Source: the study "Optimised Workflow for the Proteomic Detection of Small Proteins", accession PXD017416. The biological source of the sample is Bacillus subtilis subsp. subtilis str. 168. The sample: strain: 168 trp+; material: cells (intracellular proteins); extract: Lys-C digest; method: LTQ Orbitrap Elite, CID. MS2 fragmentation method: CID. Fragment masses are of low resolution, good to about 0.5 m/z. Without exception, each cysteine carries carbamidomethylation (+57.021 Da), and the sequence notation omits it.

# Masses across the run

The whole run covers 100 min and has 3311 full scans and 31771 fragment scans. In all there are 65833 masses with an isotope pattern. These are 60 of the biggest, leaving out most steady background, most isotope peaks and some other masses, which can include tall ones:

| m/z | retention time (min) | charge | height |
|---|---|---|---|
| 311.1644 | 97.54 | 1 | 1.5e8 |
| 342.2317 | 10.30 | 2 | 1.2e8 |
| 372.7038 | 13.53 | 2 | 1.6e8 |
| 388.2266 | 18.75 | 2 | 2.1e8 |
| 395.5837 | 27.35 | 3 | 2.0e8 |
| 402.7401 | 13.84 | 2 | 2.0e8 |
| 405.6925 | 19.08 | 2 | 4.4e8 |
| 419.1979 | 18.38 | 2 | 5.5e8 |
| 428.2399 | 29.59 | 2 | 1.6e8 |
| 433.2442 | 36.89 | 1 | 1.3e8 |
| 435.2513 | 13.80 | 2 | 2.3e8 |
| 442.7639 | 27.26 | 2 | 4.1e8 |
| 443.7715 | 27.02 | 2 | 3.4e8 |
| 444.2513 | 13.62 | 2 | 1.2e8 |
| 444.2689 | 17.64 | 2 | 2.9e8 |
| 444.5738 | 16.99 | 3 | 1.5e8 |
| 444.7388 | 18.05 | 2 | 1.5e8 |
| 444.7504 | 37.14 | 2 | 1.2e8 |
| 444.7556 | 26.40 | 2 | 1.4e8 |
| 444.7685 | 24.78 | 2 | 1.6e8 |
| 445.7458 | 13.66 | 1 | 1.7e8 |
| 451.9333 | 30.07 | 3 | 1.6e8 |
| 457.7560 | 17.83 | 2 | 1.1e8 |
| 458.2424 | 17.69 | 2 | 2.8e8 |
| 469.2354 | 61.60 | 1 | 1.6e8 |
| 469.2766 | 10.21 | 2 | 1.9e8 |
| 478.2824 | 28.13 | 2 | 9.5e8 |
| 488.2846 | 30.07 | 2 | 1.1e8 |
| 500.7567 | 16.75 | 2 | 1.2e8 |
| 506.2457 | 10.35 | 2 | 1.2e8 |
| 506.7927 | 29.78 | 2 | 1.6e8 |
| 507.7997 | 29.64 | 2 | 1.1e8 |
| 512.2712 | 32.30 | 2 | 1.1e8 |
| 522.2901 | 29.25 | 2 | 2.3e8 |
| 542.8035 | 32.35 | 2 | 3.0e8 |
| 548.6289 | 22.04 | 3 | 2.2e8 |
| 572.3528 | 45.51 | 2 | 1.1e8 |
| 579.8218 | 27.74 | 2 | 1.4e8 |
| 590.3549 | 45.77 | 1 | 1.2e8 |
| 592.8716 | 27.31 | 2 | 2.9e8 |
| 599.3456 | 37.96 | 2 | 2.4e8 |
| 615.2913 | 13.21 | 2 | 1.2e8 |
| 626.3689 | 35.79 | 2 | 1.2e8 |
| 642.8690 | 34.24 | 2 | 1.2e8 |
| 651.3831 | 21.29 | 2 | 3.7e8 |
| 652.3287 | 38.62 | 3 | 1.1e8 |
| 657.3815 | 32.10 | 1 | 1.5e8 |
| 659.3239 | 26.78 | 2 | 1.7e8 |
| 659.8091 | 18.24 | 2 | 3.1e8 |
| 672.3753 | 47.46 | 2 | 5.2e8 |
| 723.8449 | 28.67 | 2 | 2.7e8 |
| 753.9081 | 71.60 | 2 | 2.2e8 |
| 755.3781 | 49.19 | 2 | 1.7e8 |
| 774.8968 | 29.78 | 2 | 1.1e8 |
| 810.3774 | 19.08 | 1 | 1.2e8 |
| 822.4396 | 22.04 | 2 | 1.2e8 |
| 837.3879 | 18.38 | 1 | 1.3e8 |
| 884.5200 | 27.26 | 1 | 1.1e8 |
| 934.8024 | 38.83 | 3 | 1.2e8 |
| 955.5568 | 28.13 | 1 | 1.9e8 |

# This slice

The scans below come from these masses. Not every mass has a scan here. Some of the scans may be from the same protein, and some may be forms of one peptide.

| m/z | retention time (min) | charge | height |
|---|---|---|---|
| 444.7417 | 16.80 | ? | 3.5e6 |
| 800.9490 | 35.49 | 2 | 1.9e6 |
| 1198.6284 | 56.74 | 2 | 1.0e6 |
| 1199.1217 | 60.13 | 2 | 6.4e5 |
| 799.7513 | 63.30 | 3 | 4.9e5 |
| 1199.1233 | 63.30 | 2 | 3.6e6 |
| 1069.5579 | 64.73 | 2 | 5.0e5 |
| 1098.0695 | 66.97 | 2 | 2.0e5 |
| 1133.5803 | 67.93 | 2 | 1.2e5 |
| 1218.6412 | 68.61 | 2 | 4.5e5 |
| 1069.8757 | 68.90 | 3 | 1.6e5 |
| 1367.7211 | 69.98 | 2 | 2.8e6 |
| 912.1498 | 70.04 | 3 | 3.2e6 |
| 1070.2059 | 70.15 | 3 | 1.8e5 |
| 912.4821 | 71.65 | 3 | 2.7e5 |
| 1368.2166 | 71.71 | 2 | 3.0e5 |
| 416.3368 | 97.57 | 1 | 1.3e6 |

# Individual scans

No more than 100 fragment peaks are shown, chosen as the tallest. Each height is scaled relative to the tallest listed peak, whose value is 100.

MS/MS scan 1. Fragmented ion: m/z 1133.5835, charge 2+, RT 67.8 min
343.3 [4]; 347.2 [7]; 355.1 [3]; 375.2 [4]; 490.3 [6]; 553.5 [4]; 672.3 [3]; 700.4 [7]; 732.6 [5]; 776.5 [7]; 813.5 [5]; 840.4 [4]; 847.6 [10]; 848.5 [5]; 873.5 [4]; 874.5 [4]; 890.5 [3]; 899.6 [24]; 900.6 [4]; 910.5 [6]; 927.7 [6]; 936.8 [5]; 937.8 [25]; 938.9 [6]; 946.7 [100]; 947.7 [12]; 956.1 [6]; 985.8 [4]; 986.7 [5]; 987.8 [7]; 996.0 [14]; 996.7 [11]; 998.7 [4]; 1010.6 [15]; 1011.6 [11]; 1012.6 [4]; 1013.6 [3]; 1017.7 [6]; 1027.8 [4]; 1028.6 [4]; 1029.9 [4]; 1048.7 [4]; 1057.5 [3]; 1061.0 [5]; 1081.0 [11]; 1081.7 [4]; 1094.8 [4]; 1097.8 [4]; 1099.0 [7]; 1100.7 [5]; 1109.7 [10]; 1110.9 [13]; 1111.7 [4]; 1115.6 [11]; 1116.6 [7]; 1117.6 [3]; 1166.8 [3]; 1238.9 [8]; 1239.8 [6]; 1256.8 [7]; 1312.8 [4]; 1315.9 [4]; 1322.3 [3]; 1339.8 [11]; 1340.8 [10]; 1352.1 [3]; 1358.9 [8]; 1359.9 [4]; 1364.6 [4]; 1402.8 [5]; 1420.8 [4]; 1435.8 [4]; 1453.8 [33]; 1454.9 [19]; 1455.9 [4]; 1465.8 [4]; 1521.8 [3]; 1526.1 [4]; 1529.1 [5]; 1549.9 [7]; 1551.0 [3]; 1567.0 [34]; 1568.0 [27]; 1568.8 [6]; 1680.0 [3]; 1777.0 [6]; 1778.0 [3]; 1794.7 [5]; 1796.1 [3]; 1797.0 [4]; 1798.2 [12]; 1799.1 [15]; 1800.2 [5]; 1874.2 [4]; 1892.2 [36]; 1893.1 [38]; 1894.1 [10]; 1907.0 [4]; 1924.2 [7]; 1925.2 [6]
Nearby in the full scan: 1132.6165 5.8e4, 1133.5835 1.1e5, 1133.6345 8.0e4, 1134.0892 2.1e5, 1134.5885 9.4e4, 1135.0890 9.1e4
First choice: AGFVPDILNTEVYDEIFPVK
Assignment confidence: 99%
Also possible: nothing close
From: Cysteine synthase (cysK, P37887)
Fragment annotation: 343.3 = y3; 375.2 = b4; 700.4 = b7; 732.6 = y6; 813.5 = b8; 847.6 = y7; 848.5 = y7 isotope; 899.6 = a9; 927.7 = b9; 937.8 = y16-H2O^2+; 946.7 = y16^2+; 996.0 = y17^2+; 1010.6 = y8; 1028.6 = b10; 1109.7 = y9; 1238.9 = y10 or b12-H2O; 1256.8 = b12; 1339.8 = y11; 1340.8 = y11 isotope; 1402.8 = b13-NH3; 1435.8 = y12-H2O; 1453.8 = y12; 1454.9 = y12 isotope; 1549.9 = y13-NH3; 1551.0 = y13-NH3 isotope; 1567.0 = y13; 1568.0 = y13 isotope; 1680.0 = y14; 1892.2 = y16; 1893.1 = y16 isotope; 1907.0 = b17-NH3; 1924.2 = b17; 1925.2 = b17 isotope

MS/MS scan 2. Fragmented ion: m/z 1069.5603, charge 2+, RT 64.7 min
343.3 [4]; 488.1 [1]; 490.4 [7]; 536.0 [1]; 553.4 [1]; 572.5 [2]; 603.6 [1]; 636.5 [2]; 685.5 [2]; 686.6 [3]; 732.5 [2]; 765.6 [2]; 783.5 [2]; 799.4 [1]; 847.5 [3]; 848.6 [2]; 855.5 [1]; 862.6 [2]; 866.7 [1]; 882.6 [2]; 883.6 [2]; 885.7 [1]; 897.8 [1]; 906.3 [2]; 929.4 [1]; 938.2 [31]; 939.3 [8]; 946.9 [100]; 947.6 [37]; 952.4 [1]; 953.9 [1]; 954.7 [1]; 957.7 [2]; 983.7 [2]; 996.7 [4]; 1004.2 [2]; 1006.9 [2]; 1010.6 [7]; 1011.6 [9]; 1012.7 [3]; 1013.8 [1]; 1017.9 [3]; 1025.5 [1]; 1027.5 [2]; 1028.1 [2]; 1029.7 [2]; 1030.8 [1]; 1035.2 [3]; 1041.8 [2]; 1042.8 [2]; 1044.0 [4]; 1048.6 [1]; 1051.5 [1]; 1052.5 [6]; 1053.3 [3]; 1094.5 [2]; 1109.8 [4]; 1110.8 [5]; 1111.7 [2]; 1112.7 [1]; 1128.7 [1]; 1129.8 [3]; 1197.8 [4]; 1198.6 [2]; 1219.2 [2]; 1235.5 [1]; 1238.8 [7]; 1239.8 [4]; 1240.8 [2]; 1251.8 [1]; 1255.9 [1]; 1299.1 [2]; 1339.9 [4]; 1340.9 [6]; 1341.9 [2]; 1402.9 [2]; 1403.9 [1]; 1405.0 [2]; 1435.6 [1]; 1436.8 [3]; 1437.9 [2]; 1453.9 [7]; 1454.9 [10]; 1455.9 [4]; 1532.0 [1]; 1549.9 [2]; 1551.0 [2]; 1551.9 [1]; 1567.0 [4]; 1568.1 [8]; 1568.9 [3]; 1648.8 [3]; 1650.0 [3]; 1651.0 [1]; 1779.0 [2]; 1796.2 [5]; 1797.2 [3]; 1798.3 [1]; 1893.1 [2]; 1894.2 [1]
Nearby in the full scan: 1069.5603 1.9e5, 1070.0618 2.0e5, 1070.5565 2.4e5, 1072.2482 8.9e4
Relative to scan 1, this peptide measures about 128.05 Da lighter. The peaks in common include that scan's y6, y7, y8, y9, y11, y12, y13 and y16^2+. Shifted by that mass: that scan's b17 to 1796.2 (b15 here).
First choice: FVPDILNTEVYDEIFPVK
Assignment confidence: 99%
Also possible: nothing close
From: Cysteine synthase (cysK, P37887)
Fragment annotation: 343.3 = y3; 490.4 = y4; 732.5 = y6; 847.5 = y7; 848.6 = y7 isotope; 882.6 = b8-H2O; 946.9 = y16^2+; 1010.6 = y8; 1011.6 = b9-H2O; 1109.8 = y9; 1110.8 = b10-H2O; 1238.8 = y10; 1239.8 = y10 isotope; 1339.9 = y11; 1436.8 = y12-NH3; 1437.9 = y12-NH3 isotope; 1453.9 = y12; 1549.9 = y13-NH3; 1551.0 = y13-NH3 isotope; 1567.0 = y13; 1648.8 = b14; 1650.0 = b14 isotope; 1796.2 = b15; 1797.2 = b15 isotope

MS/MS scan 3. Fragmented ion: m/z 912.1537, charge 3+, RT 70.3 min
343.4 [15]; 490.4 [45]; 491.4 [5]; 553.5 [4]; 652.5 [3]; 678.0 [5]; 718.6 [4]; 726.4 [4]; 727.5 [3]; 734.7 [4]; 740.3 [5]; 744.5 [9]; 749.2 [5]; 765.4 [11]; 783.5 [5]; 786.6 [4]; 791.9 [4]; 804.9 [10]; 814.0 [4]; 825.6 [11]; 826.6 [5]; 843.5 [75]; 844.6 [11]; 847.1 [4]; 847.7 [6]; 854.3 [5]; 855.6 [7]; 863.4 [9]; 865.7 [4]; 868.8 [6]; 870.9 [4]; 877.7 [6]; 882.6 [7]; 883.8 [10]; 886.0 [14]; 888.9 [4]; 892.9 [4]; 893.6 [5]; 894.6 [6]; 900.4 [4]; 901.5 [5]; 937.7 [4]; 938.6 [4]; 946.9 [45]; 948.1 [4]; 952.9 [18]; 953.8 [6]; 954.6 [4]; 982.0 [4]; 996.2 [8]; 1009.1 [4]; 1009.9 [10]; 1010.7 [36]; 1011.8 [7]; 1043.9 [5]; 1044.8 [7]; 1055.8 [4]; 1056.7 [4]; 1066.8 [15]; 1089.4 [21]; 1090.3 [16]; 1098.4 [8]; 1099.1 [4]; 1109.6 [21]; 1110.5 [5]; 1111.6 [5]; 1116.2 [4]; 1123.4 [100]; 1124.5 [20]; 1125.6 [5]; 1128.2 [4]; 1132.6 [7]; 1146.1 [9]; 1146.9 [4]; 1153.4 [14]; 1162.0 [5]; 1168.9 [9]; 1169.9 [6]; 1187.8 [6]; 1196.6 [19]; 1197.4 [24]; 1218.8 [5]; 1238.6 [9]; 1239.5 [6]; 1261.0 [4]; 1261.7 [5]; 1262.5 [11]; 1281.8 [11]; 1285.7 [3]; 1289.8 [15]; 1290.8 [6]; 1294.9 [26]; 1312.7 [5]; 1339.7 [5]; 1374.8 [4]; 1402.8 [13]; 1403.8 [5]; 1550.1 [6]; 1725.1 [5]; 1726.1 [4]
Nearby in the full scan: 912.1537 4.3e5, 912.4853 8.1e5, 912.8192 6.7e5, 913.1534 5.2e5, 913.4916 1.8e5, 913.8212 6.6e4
Against scan 1, this peptide measures about 468.29 Da heavier. The peaks in common include scan 1's y3, y8, y9, y11, y16^2+ and y17^2+. Moved by the same mass: scan 1's b4 to 843.5 (b9 here), b8 to 1281.8 (b13 here), b12 to 1725.1 (b17 here).
First choice: IQGIGAGFVPDILNTEVYDEIFPVK
Assignment confidence: 99%
Also possible: nothing close
From: Cysteine synthase (cysK, P37887)
Fragment annotation: 343.4 = y3; 490.4 = y4; 491.4 = y4 isotope; 744.5 = b8; 825.6 = b9-H2O; 826.6 = b9-H2O isotope; 843.5 = b9; 844.6 = b9 isotope; 863.4 = b17^2+; 946.9 = y16^2+; 996.2 = y17^2+; 1010.7 = y8; 1011.8 = y8 isotope; 1055.8 = b11; 1066.8 = b20^2+; 1098.4 = y19^2+; 1109.6 = y9; 1110.5 = y9 isotope; 1123.4 = b21^2+; 1196.6 = b22^2+; 1218.8 = y22^2+; 1238.6 = y10; 1239.5 = y10 isotope; 1281.8 = b13; 1285.7 = b24-H2O^2+; 1294.9 = b24^2+; 1339.7 = y11; 1725.1 = b17; 1726.1 = b17 isotope

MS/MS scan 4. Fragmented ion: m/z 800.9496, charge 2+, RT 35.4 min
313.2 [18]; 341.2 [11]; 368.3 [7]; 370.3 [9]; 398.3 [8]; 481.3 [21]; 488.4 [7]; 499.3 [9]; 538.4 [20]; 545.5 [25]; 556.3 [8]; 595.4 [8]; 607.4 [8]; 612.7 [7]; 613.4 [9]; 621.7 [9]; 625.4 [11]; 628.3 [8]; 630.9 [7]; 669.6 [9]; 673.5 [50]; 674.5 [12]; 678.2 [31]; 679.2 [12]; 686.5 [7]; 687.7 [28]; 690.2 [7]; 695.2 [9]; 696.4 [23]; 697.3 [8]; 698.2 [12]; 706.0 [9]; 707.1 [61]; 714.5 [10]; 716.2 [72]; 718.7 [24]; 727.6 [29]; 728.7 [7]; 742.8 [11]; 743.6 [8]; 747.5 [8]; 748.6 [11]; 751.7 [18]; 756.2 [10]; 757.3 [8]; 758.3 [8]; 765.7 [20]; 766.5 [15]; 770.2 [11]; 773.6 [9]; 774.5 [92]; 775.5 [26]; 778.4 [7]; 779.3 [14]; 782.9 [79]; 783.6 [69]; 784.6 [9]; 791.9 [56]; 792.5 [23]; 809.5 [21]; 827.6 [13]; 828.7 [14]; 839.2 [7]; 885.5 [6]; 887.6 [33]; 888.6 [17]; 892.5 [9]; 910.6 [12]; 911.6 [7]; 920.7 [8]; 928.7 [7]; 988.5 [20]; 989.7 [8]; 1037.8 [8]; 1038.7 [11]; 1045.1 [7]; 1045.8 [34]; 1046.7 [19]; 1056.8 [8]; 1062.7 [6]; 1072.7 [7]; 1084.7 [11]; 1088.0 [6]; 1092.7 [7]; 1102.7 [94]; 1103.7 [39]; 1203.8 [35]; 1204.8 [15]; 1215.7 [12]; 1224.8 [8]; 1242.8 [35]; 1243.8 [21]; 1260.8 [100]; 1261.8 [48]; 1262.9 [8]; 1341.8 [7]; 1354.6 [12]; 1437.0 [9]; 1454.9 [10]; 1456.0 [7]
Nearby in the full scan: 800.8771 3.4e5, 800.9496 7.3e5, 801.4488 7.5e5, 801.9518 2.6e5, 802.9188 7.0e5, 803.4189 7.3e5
First choice: VAGIGTGGTITGAGEVLK
Assignment confidence: 99%
Also possible: nothing close
From: Cysteine synthase (cysK, P37887)
Fragment annotation: 313.2 = a4; 341.2 = b4; 370.3 = a5; 398.3 = b5; 481.3 = b6-H2O; 488.4 = y4; 499.3 = b6; 538.4 = b7-H2O; 545.5 = y5; 556.3 = b7; 595.4 = b8-H2O; 613.4 = b8; 630.9 = y14^2+; 673.5 = y7; 674.5 = y7 isotope; 686.5 = a9; 687.7 = y15^2+; 696.4 = b9-H2O; 697.3 = b9-H2O isotope; 714.5 = b9; 716.2 = y16^2+; 751.7 = y17^2+; 774.5 = y8; 775.5 = y8 isotope; 791.9 = prec-H2O^2+; 809.5 = b10-H2O; 827.6 = b10; 887.6 = y9; 888.6 = y9 isotope; 910.6 = b11-H2O; 928.7 = b11; 988.5 = y10; 989.7 = y10 isotope; 1038.7 = b13-H2O; 1045.8 = y11; 1046.7 = y11 isotope; 1056.8 = b13; 1084.7 = y12-H2O; 1102.7 = y12; 1103.7 = y12 isotope; 1203.8 = y13; 1204.8 = y13 isotope; 1224.8 = b15-H2O; 1242.8 = b15; 1260.8 = y14; 1261.8 = y14 isotope; 1341.8 = b16; 1437.0 = b17-H2O; 1454.9 = b17; 1456.0 = b17 isotope

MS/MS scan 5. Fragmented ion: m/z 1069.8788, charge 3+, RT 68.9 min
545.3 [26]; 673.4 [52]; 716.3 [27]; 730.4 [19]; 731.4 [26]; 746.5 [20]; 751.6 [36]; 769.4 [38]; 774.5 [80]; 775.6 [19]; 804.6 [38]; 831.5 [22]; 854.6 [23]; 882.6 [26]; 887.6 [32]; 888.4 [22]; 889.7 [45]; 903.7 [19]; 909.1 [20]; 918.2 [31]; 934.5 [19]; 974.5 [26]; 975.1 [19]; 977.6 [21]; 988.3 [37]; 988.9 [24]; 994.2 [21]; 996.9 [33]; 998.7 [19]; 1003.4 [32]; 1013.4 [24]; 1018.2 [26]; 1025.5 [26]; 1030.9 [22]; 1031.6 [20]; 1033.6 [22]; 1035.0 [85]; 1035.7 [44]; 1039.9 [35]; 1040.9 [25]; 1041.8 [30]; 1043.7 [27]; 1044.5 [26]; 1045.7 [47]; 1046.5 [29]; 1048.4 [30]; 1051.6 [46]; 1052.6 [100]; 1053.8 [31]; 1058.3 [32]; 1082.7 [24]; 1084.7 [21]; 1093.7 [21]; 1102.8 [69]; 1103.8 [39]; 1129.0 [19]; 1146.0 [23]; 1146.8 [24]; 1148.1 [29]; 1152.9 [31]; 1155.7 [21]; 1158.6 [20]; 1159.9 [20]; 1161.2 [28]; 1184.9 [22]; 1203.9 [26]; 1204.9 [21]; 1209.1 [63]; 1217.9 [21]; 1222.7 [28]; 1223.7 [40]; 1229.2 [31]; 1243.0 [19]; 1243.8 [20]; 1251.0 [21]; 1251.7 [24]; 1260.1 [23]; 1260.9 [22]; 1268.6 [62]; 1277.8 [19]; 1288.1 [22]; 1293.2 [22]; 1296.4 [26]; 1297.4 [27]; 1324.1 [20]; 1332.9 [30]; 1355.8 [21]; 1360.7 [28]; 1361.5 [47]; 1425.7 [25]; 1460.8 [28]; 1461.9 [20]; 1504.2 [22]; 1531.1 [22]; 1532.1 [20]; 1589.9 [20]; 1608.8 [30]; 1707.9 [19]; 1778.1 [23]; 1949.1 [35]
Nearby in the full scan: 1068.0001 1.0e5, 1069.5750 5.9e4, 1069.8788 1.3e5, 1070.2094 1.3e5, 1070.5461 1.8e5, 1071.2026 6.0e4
Relative to scan 4, this peptide measures about 1606.73 Da heavier. Shared peaks include that scan's y5, y7, y8, y9, y11, y12, y16^2+ and y17^2+.
First choice: EIVEQFGDDQLDAFVAGIGTGGTITGAGEVLK
Assignment confidence: 90%
Also possible: nothing close
From: Cysteine synthase (cysK, P37887)
Fragment annotation: 545.3 = y5; 673.4 = y7; 716.3 = y16^2+; 746.5 = b6; 751.6 = y17^2+; 774.5 = y8; 775.6 = y8 isotope; 887.6 = y9; 888.4 = y9 isotope; 889.7 = b16^2+; 909.1 = b17-H2O^2+; 918.2 = b17^2+; 974.5 = b18^2+; 994.2 = b19-H2O^2+; 1003.4 = b19^2+; 1033.6 = b9; 1045.7 = y11; 1053.8 = b20^2+; 1084.7 = y12-H2O; 1102.8 = y12; 1103.8 = y12 isotope; 1146.0 = y24^2+; 1161.2 = b23^2+; 1217.9 = b24^2+; 1268.6 = b25^2+; 1355.8 = y15-H2O; 1460.8 = b13; 1461.9 = b13 isotope

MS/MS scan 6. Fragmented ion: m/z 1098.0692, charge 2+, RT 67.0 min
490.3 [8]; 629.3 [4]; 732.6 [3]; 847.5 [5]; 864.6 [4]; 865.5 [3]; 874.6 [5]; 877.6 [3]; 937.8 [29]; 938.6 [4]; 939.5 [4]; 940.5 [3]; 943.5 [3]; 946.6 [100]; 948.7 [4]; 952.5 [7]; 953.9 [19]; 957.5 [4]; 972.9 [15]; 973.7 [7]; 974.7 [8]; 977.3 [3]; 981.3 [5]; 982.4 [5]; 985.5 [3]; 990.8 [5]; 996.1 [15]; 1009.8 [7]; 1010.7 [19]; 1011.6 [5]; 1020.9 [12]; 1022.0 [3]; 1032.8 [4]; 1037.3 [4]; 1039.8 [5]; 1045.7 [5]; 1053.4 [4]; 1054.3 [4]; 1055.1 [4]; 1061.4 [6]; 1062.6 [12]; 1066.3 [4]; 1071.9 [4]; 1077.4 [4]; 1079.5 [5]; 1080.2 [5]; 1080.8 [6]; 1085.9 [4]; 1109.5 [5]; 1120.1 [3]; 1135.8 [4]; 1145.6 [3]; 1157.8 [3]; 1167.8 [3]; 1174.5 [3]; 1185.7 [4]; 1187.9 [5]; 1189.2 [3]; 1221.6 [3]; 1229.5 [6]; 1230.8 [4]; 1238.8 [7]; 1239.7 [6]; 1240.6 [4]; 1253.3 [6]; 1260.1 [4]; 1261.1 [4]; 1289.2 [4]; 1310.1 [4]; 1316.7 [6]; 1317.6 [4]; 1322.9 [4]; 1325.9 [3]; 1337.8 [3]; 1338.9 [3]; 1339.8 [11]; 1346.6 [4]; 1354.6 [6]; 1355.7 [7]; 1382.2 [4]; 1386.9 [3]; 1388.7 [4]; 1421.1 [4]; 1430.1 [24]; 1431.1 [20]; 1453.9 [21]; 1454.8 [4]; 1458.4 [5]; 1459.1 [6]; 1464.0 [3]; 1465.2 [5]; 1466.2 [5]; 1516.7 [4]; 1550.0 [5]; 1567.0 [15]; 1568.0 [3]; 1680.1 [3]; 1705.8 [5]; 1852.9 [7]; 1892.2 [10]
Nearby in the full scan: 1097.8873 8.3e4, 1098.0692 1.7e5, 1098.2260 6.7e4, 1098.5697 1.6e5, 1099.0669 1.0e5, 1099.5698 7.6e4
Relative to scan 2, this peptide measures about 57.02 Da heavier. Recurring here: that scan's y6, y7, y8, y10, y11, y12, y13 and y16^2+. Shifted by that mass: scan 2's b14 to 1705.8 (b15 here).
First choice: GFVPDILNTEVYDEIFPVK
Assignment confidence: 99%
Also possible: nothing close
From: Cysteine synthase (cysK, P37887)
Fragment annotation: 629.3 = b6; 732.6 = y6; 847.5 = y7; 937.8 = y16-H2O^2+; 946.6 = y16^2+; 957.5 = b9; 996.1 = y17^2+; 1010.7 = y8; 1011.6 = y8 isotope; 1167.8 = b11-H2O; 1185.7 = b11; 1238.8 = y10; 1239.7 = y10 isotope; 1322.9 = y11-NH3; 1339.8 = y11; 1453.9 = y12; 1454.8 = y12 isotope; 1464.0 = b13; 1550.0 = y13-NH3; 1567.0 = y13; 1568.0 = y13 isotope; 1680.1 = y14; 1705.8 = b15; 1892.2 = y16

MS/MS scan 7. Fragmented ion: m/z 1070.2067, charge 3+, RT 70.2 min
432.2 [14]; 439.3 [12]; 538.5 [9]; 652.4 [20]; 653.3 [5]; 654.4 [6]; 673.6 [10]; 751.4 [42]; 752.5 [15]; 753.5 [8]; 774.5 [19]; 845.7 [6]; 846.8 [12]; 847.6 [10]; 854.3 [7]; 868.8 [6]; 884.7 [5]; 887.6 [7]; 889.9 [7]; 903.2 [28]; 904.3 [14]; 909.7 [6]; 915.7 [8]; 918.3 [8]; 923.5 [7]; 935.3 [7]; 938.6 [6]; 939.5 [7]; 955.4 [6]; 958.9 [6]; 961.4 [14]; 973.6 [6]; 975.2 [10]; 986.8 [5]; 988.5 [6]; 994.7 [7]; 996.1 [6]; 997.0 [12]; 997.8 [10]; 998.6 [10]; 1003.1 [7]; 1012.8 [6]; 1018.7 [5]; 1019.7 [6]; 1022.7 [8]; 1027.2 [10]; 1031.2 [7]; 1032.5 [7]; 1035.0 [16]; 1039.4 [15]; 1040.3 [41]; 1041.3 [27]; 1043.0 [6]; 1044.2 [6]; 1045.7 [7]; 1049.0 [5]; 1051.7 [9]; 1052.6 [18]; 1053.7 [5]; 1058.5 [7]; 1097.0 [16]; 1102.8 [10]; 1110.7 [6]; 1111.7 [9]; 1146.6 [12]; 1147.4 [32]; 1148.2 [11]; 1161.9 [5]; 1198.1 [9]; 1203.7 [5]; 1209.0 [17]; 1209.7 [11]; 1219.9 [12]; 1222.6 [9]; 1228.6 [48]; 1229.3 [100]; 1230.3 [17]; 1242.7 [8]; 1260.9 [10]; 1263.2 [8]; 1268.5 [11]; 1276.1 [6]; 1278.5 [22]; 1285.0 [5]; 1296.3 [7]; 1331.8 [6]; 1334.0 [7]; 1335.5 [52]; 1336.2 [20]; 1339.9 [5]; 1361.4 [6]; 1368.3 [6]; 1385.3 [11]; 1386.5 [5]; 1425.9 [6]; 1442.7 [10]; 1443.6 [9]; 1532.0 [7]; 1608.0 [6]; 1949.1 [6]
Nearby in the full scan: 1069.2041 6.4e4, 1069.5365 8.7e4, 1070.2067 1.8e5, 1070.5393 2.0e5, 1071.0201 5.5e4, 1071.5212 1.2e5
First choice: EIVEQFGDDQLDAFVAGIGTGGTITGAGEVLK picked at isotope +1
Assignment confidence: 75%
Also possible: EIVEQFGDDQ(deam)LDAFVAGIGTGGTITGAGEVLK (5%); EIVEQ(deam)FGDDQLDAFVAGIGTGGTITGAGEVLK (5%)
From: Cysteine synthase (cysK, P37887)
Fragment annotation (best match): 673.6 = y7; 751.4 = y17^2+; 774.5 = y8; 887.6 = y9; 988.5 = y10; 1003.1 = b19^2+; 1045.7 = y11; 1102.8 = y12; 1110.7 = b22^2+; 1203.7 = y13; 1222.6 = y26-H2O^2+; 1242.7 = y14-H2O; 1260.9 = y14; 1268.5 = b25^2+; 1442.7 = b13-H2O; 1443.6 = b13-H2O isotope

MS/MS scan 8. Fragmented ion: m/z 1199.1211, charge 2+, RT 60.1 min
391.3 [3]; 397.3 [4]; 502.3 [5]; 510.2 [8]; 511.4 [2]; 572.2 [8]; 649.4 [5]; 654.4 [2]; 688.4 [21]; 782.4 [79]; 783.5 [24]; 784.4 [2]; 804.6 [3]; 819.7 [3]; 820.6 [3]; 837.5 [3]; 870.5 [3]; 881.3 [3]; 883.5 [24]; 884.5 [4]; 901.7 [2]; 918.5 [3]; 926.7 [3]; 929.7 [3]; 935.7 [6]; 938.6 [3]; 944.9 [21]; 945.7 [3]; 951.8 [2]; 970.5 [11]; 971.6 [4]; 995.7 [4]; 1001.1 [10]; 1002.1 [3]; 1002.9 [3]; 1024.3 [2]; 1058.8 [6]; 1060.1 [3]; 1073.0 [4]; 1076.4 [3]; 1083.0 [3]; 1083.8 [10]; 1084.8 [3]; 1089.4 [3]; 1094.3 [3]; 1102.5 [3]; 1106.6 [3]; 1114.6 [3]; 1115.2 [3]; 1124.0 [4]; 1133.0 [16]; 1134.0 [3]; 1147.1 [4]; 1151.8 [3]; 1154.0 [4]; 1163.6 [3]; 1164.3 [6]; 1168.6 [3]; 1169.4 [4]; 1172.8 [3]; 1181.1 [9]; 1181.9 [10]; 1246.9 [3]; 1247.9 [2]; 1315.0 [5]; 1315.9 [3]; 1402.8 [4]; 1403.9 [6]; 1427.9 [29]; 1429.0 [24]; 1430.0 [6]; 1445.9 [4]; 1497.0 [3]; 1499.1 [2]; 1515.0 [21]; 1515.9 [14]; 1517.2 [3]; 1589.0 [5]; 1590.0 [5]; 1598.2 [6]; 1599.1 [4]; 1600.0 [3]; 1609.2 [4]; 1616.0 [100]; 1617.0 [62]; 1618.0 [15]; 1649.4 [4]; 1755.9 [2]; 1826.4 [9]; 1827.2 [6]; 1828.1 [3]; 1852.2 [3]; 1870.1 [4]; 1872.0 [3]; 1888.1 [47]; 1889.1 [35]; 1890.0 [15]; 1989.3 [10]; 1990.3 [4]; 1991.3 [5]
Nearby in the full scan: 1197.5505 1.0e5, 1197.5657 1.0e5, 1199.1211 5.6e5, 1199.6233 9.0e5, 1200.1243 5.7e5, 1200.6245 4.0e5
First choice: VLAIIPSN(deam)GERYLSTPLYQFD
Assignment confidence: 90%
Also possible: nothing close
From: Cysteine synthase (cysK, P37887)
Fragment annotation: 391.3 = y3-H2O; 397.3 = b4; 572.2 = y4; 782.4 = y6; 783.5 = y6 isotope; 883.5 = y7; 884.5 = y7 isotope; 944.9 = y16^2+; 970.5 = y8; 971.6 = y8 isotope; 995.7 = b10; 1001.1 = y17^2+; 1083.8 = y9; 1084.8 = y9 isotope; 1133.0 = b20^2+; 1151.8 = b11; 1315.0 = b12; 1315.9 = b12 isotope; 1402.8 = y11; 1427.9 = b13; 1429.0 = b13 isotope; 1497.0 = b14-H2O; 1515.0 = b14; 1515.9 = b14 isotope; 1589.0 = y13; 1590.0 = y13 isotope; 1598.2 = b15-H2O; 1616.0 = b15; 1617.0 = b15 isotope; 1826.4 = b17; 1827.2 = b17 isotope; 1870.1 = y16-H2O; 1888.1 = y16; 1889.1 = y16 isotope; 1989.3 = b18; 1990.3 = b18 isotope

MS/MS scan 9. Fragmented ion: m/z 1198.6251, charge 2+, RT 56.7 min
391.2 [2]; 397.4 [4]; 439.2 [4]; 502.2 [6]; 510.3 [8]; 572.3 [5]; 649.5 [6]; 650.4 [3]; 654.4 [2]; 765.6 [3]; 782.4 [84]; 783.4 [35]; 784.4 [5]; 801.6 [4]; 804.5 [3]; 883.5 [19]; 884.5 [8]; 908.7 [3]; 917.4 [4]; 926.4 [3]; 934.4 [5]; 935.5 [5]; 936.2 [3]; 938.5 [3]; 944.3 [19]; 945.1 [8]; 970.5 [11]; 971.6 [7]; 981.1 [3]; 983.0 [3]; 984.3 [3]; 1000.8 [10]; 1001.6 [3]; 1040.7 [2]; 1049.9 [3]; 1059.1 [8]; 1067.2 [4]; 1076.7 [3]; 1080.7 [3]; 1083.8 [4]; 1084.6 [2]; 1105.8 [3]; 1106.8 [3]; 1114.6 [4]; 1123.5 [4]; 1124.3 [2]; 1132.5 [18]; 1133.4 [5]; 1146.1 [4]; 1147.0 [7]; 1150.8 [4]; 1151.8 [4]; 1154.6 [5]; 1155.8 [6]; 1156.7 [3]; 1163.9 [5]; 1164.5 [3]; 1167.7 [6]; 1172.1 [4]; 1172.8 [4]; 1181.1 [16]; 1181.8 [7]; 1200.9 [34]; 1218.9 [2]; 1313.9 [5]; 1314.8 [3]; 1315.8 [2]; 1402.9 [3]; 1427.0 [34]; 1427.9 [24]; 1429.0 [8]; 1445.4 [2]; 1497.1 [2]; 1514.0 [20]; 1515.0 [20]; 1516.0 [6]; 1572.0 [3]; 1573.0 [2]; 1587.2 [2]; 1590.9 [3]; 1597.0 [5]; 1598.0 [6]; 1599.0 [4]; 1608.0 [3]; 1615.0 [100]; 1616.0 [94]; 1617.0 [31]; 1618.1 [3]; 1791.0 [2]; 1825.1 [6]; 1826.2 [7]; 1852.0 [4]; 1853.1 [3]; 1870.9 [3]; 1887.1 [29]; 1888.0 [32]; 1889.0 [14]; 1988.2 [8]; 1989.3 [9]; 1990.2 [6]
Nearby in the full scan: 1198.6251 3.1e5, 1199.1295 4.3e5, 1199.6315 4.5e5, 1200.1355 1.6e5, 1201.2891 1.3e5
Against scan 8, the neutral mass is about 0.99 Da lighter. Recurring here: scan 8's b4, b20^2+, y4, y6, y7, y8, y11 and y17^2+.
First choice: VLAIIPSNGERYLSTPLYQFD
Assignment confidence: 99%
Also possible: nothing close
From: Cysteine synthase (cysK, P37887)
Fragment annotation: 391.2 = y3-H2O; 397.4 = b4; 572.3 = y4; 782.4 = y6; 783.4 = y6 isotope; 883.5 = y7; 884.5 = y7 isotope; 944.3 = y16^2+; 970.5 = y8; 971.6 = y8 isotope; 1000.8 = y17^2+; 1059.1 = b19^2+; 1132.5 = b20^2+; 1150.8 = b11; 1151.8 = b11 isotope; 1313.9 = b12; 1314.8 = b12 isotope; 1402.9 = y11; 1427.0 = b13; 1427.9 = b13 isotope; 1514.0 = b14; 1515.0 = b14 isotope; 1597.0 = b15-H2O; 1598.0 = b15-NH3; 1599.0 = b15-NH3 isotope; 1615.0 = b15; 1616.0 = b15 isotope; 1825.1 = b17; 1826.2 = b17 isotope; 1887.1 = y16; 1888.0 = y16 isotope; 1988.2 = b18; 1989.3 = b18 isotope

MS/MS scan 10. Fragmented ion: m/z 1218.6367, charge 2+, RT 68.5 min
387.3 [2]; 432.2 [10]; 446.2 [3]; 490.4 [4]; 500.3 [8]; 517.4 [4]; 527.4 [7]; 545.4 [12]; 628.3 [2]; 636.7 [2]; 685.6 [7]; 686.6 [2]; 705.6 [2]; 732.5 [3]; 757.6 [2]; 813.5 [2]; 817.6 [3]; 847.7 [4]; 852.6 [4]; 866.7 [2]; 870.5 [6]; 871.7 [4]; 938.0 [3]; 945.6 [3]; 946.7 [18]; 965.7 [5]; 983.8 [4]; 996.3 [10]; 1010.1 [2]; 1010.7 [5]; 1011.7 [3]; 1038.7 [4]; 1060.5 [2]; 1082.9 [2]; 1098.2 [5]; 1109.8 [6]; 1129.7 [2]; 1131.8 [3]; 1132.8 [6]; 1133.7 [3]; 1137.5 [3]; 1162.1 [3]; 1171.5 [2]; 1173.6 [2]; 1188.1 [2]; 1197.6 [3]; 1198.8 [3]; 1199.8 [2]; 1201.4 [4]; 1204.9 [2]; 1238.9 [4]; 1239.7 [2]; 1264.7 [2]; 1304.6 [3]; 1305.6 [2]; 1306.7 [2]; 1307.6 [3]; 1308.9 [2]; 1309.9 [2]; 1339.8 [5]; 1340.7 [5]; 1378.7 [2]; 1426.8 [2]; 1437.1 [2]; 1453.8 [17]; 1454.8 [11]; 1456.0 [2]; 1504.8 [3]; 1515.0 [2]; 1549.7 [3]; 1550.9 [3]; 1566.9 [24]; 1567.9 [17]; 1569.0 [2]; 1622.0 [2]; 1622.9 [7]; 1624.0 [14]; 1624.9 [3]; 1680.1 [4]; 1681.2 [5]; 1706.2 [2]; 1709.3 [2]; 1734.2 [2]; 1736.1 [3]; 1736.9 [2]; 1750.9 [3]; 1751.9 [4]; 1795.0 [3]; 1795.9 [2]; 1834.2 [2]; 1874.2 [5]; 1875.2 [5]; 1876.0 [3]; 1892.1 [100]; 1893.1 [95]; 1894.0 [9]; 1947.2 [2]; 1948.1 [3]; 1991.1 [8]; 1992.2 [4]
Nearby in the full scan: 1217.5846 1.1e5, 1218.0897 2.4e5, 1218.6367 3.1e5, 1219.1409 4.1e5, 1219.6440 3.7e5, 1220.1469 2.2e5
Against scan 1, this peptide measures about 170.11 Da heavier. The peaks in common include that scan's y9, y11, y12, y13, y14, y16, y16^2+ and y17^2+. Moved by the same mass: that scan's b4 to 545.4 (b6 here), b7 to 870.5 (b9 here), b8 to 983.8 (b10 here), b10 to 1198.8 (b12 here), b12 to 1426.8 (b14 here).
First choice: IGAGFVPDILNTEVYDEIFPVK
Assignment confidence: 99%
Also possible: nothing close
From: Cysteine synthase (cysK, P37887)
Fragment annotation: 446.2 = b5; 490.4 = y4; 517.4 = a6; 527.4 = b6-H2O; 545.4 = b6; 732.5 = y6; 757.6 = b8; 847.7 = y7; 852.6 = b9-H2O; 870.5 = b9; 871.7 = b9 isotope; 946.7 = y16^2+; 965.7 = b10-H2O; 983.8 = b10; 996.3 = y17^2+; 1010.7 = y8; 1011.7 = y8 isotope; 1098.2 = y19^2+; 1109.8 = y9; 1198.8 = b12; 1199.8 = b12 isotope; 1339.8 = y11; 1340.7 = y11 isotope; 1426.8 = b14; 1453.8 = y12; 1454.8 = y12 isotope; 1566.9 = y13; 1567.9 = y13 isotope; 1680.1 = y14; 1681.2 = y14 isotope; 1795.0 = y15; 1795.9 = y15 isotope; 1892.1 = y16; 1893.1 = y16 isotope; 1991.1 = y17; 1992.2 = y17 isotope

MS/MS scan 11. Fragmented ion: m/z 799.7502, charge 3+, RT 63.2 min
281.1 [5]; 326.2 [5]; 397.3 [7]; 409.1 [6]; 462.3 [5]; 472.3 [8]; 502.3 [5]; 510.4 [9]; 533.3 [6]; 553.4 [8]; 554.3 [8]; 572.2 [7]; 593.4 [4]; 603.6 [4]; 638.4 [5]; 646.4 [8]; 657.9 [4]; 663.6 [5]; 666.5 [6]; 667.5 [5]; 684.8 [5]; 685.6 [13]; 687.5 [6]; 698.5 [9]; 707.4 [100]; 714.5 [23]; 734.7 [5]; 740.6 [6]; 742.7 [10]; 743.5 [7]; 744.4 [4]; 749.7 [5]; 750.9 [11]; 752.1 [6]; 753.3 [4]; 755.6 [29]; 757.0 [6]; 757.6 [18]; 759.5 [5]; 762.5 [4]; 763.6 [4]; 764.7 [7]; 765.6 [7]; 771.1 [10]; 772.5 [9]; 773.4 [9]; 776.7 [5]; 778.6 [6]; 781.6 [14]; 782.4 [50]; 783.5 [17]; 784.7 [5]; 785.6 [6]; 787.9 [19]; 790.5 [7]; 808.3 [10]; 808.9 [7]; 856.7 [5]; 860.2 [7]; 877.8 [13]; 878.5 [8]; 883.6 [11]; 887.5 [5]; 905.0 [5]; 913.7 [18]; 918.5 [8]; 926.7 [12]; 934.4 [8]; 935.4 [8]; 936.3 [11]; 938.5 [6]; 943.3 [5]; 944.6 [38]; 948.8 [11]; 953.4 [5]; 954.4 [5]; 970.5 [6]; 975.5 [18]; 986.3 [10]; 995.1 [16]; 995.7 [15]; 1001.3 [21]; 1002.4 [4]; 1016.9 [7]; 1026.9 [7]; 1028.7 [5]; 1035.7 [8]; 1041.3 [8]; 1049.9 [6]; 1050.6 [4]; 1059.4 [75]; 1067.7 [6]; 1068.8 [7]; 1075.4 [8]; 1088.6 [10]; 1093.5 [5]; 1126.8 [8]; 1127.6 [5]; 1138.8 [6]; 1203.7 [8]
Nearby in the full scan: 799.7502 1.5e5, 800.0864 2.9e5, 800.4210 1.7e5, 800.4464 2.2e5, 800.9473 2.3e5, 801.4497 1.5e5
The same neutral mass as scan 8, at another charge, but 3 min later. Shared peaks include scan 8's b4, b10, y4, y6, y7, y8, y16^2+ and y17^2+.
First choice: VLAIIPSN(deam)GERYLSTPLYQFD
Assignment confidence: 90%
Also possible: nothing close
From: Cysteine synthase (cysK, P37887)
Fragment annotation: 281.1 = y2; 397.3 = b4; 510.4 = b5; 572.2 = y4; 685.6 = y5; 714.5 = b13^2+; 782.4 = y6; 783.5 = y6 isotope; 883.6 = y7; 913.7 = b17^2+; 944.6 = y16^2+; 970.5 = y8; 986.3 = b18-H2O^2+; 995.1 = b18^2+; 995.7 = b10; 1001.3 = y17^2+; 1059.4 = b19^2+

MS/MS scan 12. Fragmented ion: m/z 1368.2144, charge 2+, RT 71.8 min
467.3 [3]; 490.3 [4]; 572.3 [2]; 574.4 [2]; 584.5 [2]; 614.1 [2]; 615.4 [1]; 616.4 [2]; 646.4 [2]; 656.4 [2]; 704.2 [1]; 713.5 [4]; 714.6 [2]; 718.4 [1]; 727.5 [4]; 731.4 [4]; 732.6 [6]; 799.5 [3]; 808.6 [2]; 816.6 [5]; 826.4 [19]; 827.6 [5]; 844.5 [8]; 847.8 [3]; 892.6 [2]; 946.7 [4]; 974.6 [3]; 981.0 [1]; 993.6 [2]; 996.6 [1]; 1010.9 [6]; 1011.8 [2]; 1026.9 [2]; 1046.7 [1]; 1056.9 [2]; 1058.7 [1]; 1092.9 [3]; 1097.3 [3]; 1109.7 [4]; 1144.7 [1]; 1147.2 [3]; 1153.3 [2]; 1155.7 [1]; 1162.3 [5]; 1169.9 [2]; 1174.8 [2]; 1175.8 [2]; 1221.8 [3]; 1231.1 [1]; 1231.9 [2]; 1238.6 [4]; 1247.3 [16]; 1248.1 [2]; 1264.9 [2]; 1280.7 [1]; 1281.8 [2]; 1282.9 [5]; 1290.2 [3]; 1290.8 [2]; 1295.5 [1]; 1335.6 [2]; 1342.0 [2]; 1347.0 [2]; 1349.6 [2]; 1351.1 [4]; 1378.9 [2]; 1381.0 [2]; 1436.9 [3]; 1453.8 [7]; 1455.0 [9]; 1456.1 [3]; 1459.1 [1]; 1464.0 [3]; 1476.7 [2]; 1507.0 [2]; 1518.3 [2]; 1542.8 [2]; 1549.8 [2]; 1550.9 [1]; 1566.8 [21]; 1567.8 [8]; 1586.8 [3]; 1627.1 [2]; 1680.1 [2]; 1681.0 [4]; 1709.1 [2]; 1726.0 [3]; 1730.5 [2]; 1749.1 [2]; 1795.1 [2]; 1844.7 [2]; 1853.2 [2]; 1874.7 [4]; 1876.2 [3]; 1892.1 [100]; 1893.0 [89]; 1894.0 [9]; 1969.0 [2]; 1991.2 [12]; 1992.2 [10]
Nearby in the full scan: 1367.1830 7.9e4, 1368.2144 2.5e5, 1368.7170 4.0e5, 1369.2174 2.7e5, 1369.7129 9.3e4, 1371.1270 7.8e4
Against scan 3, this peptide measures about 0.97 Da heavier. The peaks in common include scan 3's y4, y9, y10 and y16^2+.
First choice: IQ(deam)GIGAGFVPDILNTEVYDEIFPVK
Assignment confidence: 85%
Also possible: nothing close
From: Cysteine synthase (cysK, P37887)
Fragment annotation: 490.3 = y4; 732.6 = y6; 816.6 = a9; 826.4 = b9-H2O; 827.6 = b9-NH3; 844.5 = b9; 946.7 = y16^2+; 1109.7 = y9; 1162.3 = y21^2+; 1221.8 = y10-NH3; 1238.6 = y10; 1247.3 = y23^2+; 1264.9 = b13-H2O; 1282.9 = b13; 1436.9 = y12-NH3; 1453.8 = y12; 1549.8 = y13-NH3; 1550.9 = y13-NH3 isotope; 1566.8 = y13; 1567.8 = y13 isotope; 1680.1 = y14; 1726.0 = b17; 1795.1 = y15; 1892.1 = y16; 1893.0 = y16 isotope; 1991.2 = y17; 1992.2 = y17 isotope

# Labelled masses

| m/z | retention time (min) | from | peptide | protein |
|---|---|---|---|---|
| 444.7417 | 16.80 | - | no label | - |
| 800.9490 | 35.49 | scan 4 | VAGIGTGGTITGAGEVLK | cysK |
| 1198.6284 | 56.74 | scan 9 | VLAIIPSNGERYLSTPLYQFD | cysK |
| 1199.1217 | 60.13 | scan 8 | VLAIIPSN(deam)GERYLSTPLYQFD | cysK |
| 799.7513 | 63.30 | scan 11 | VLAIIPSN(deam)GERYLSTPLYQFD | cysK |
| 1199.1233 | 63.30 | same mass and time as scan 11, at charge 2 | VLAIIPSN(deam)GERYLSTPLYQFD | cysK |
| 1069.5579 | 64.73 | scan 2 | FVPDILNTEVYDEIFPVK | cysK |
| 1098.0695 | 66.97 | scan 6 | GFVPDILNTEVYDEIFPVK | cysK |
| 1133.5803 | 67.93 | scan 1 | AGFVPDILNTEVYDEIFPVK | cysK |
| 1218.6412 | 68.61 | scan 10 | IGAGFVPDILNTEVYDEIFPVK | cysK |
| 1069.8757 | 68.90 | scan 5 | EIVEQFGDDQLDAFVAGIGTGGTITGAGEVLK | cysK |
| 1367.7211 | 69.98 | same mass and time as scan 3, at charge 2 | IQGIGAGFVPDILNTEVYDEIFPVK | cysK |
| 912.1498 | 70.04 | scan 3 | IQGIGAGFVPDILNTEVYDEIFPVK | cysK |
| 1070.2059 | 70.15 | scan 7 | EIVEQFGDDQLDAFVAGIGTGGTITGAGEVLK picked at isotope +1 (modification uncertain) | cysK |
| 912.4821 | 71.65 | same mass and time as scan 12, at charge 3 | IQ(deam)GIGAGFVPDILNTEVYDEIFPVK | cysK |
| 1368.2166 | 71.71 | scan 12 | IQ(deam)GIGAGFVPDILNTEVYDEIFPVK | cysK |
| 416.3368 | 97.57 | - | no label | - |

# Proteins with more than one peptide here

- Scans 1, 2, 3, 4, 5, 6, 7, 8, 9, 10, 11 and 12: 8 peptides of Cysteine synthase (cysK, P37887). These scans cover residues 161-192, 221-245 and 288-308 of its 308 residues.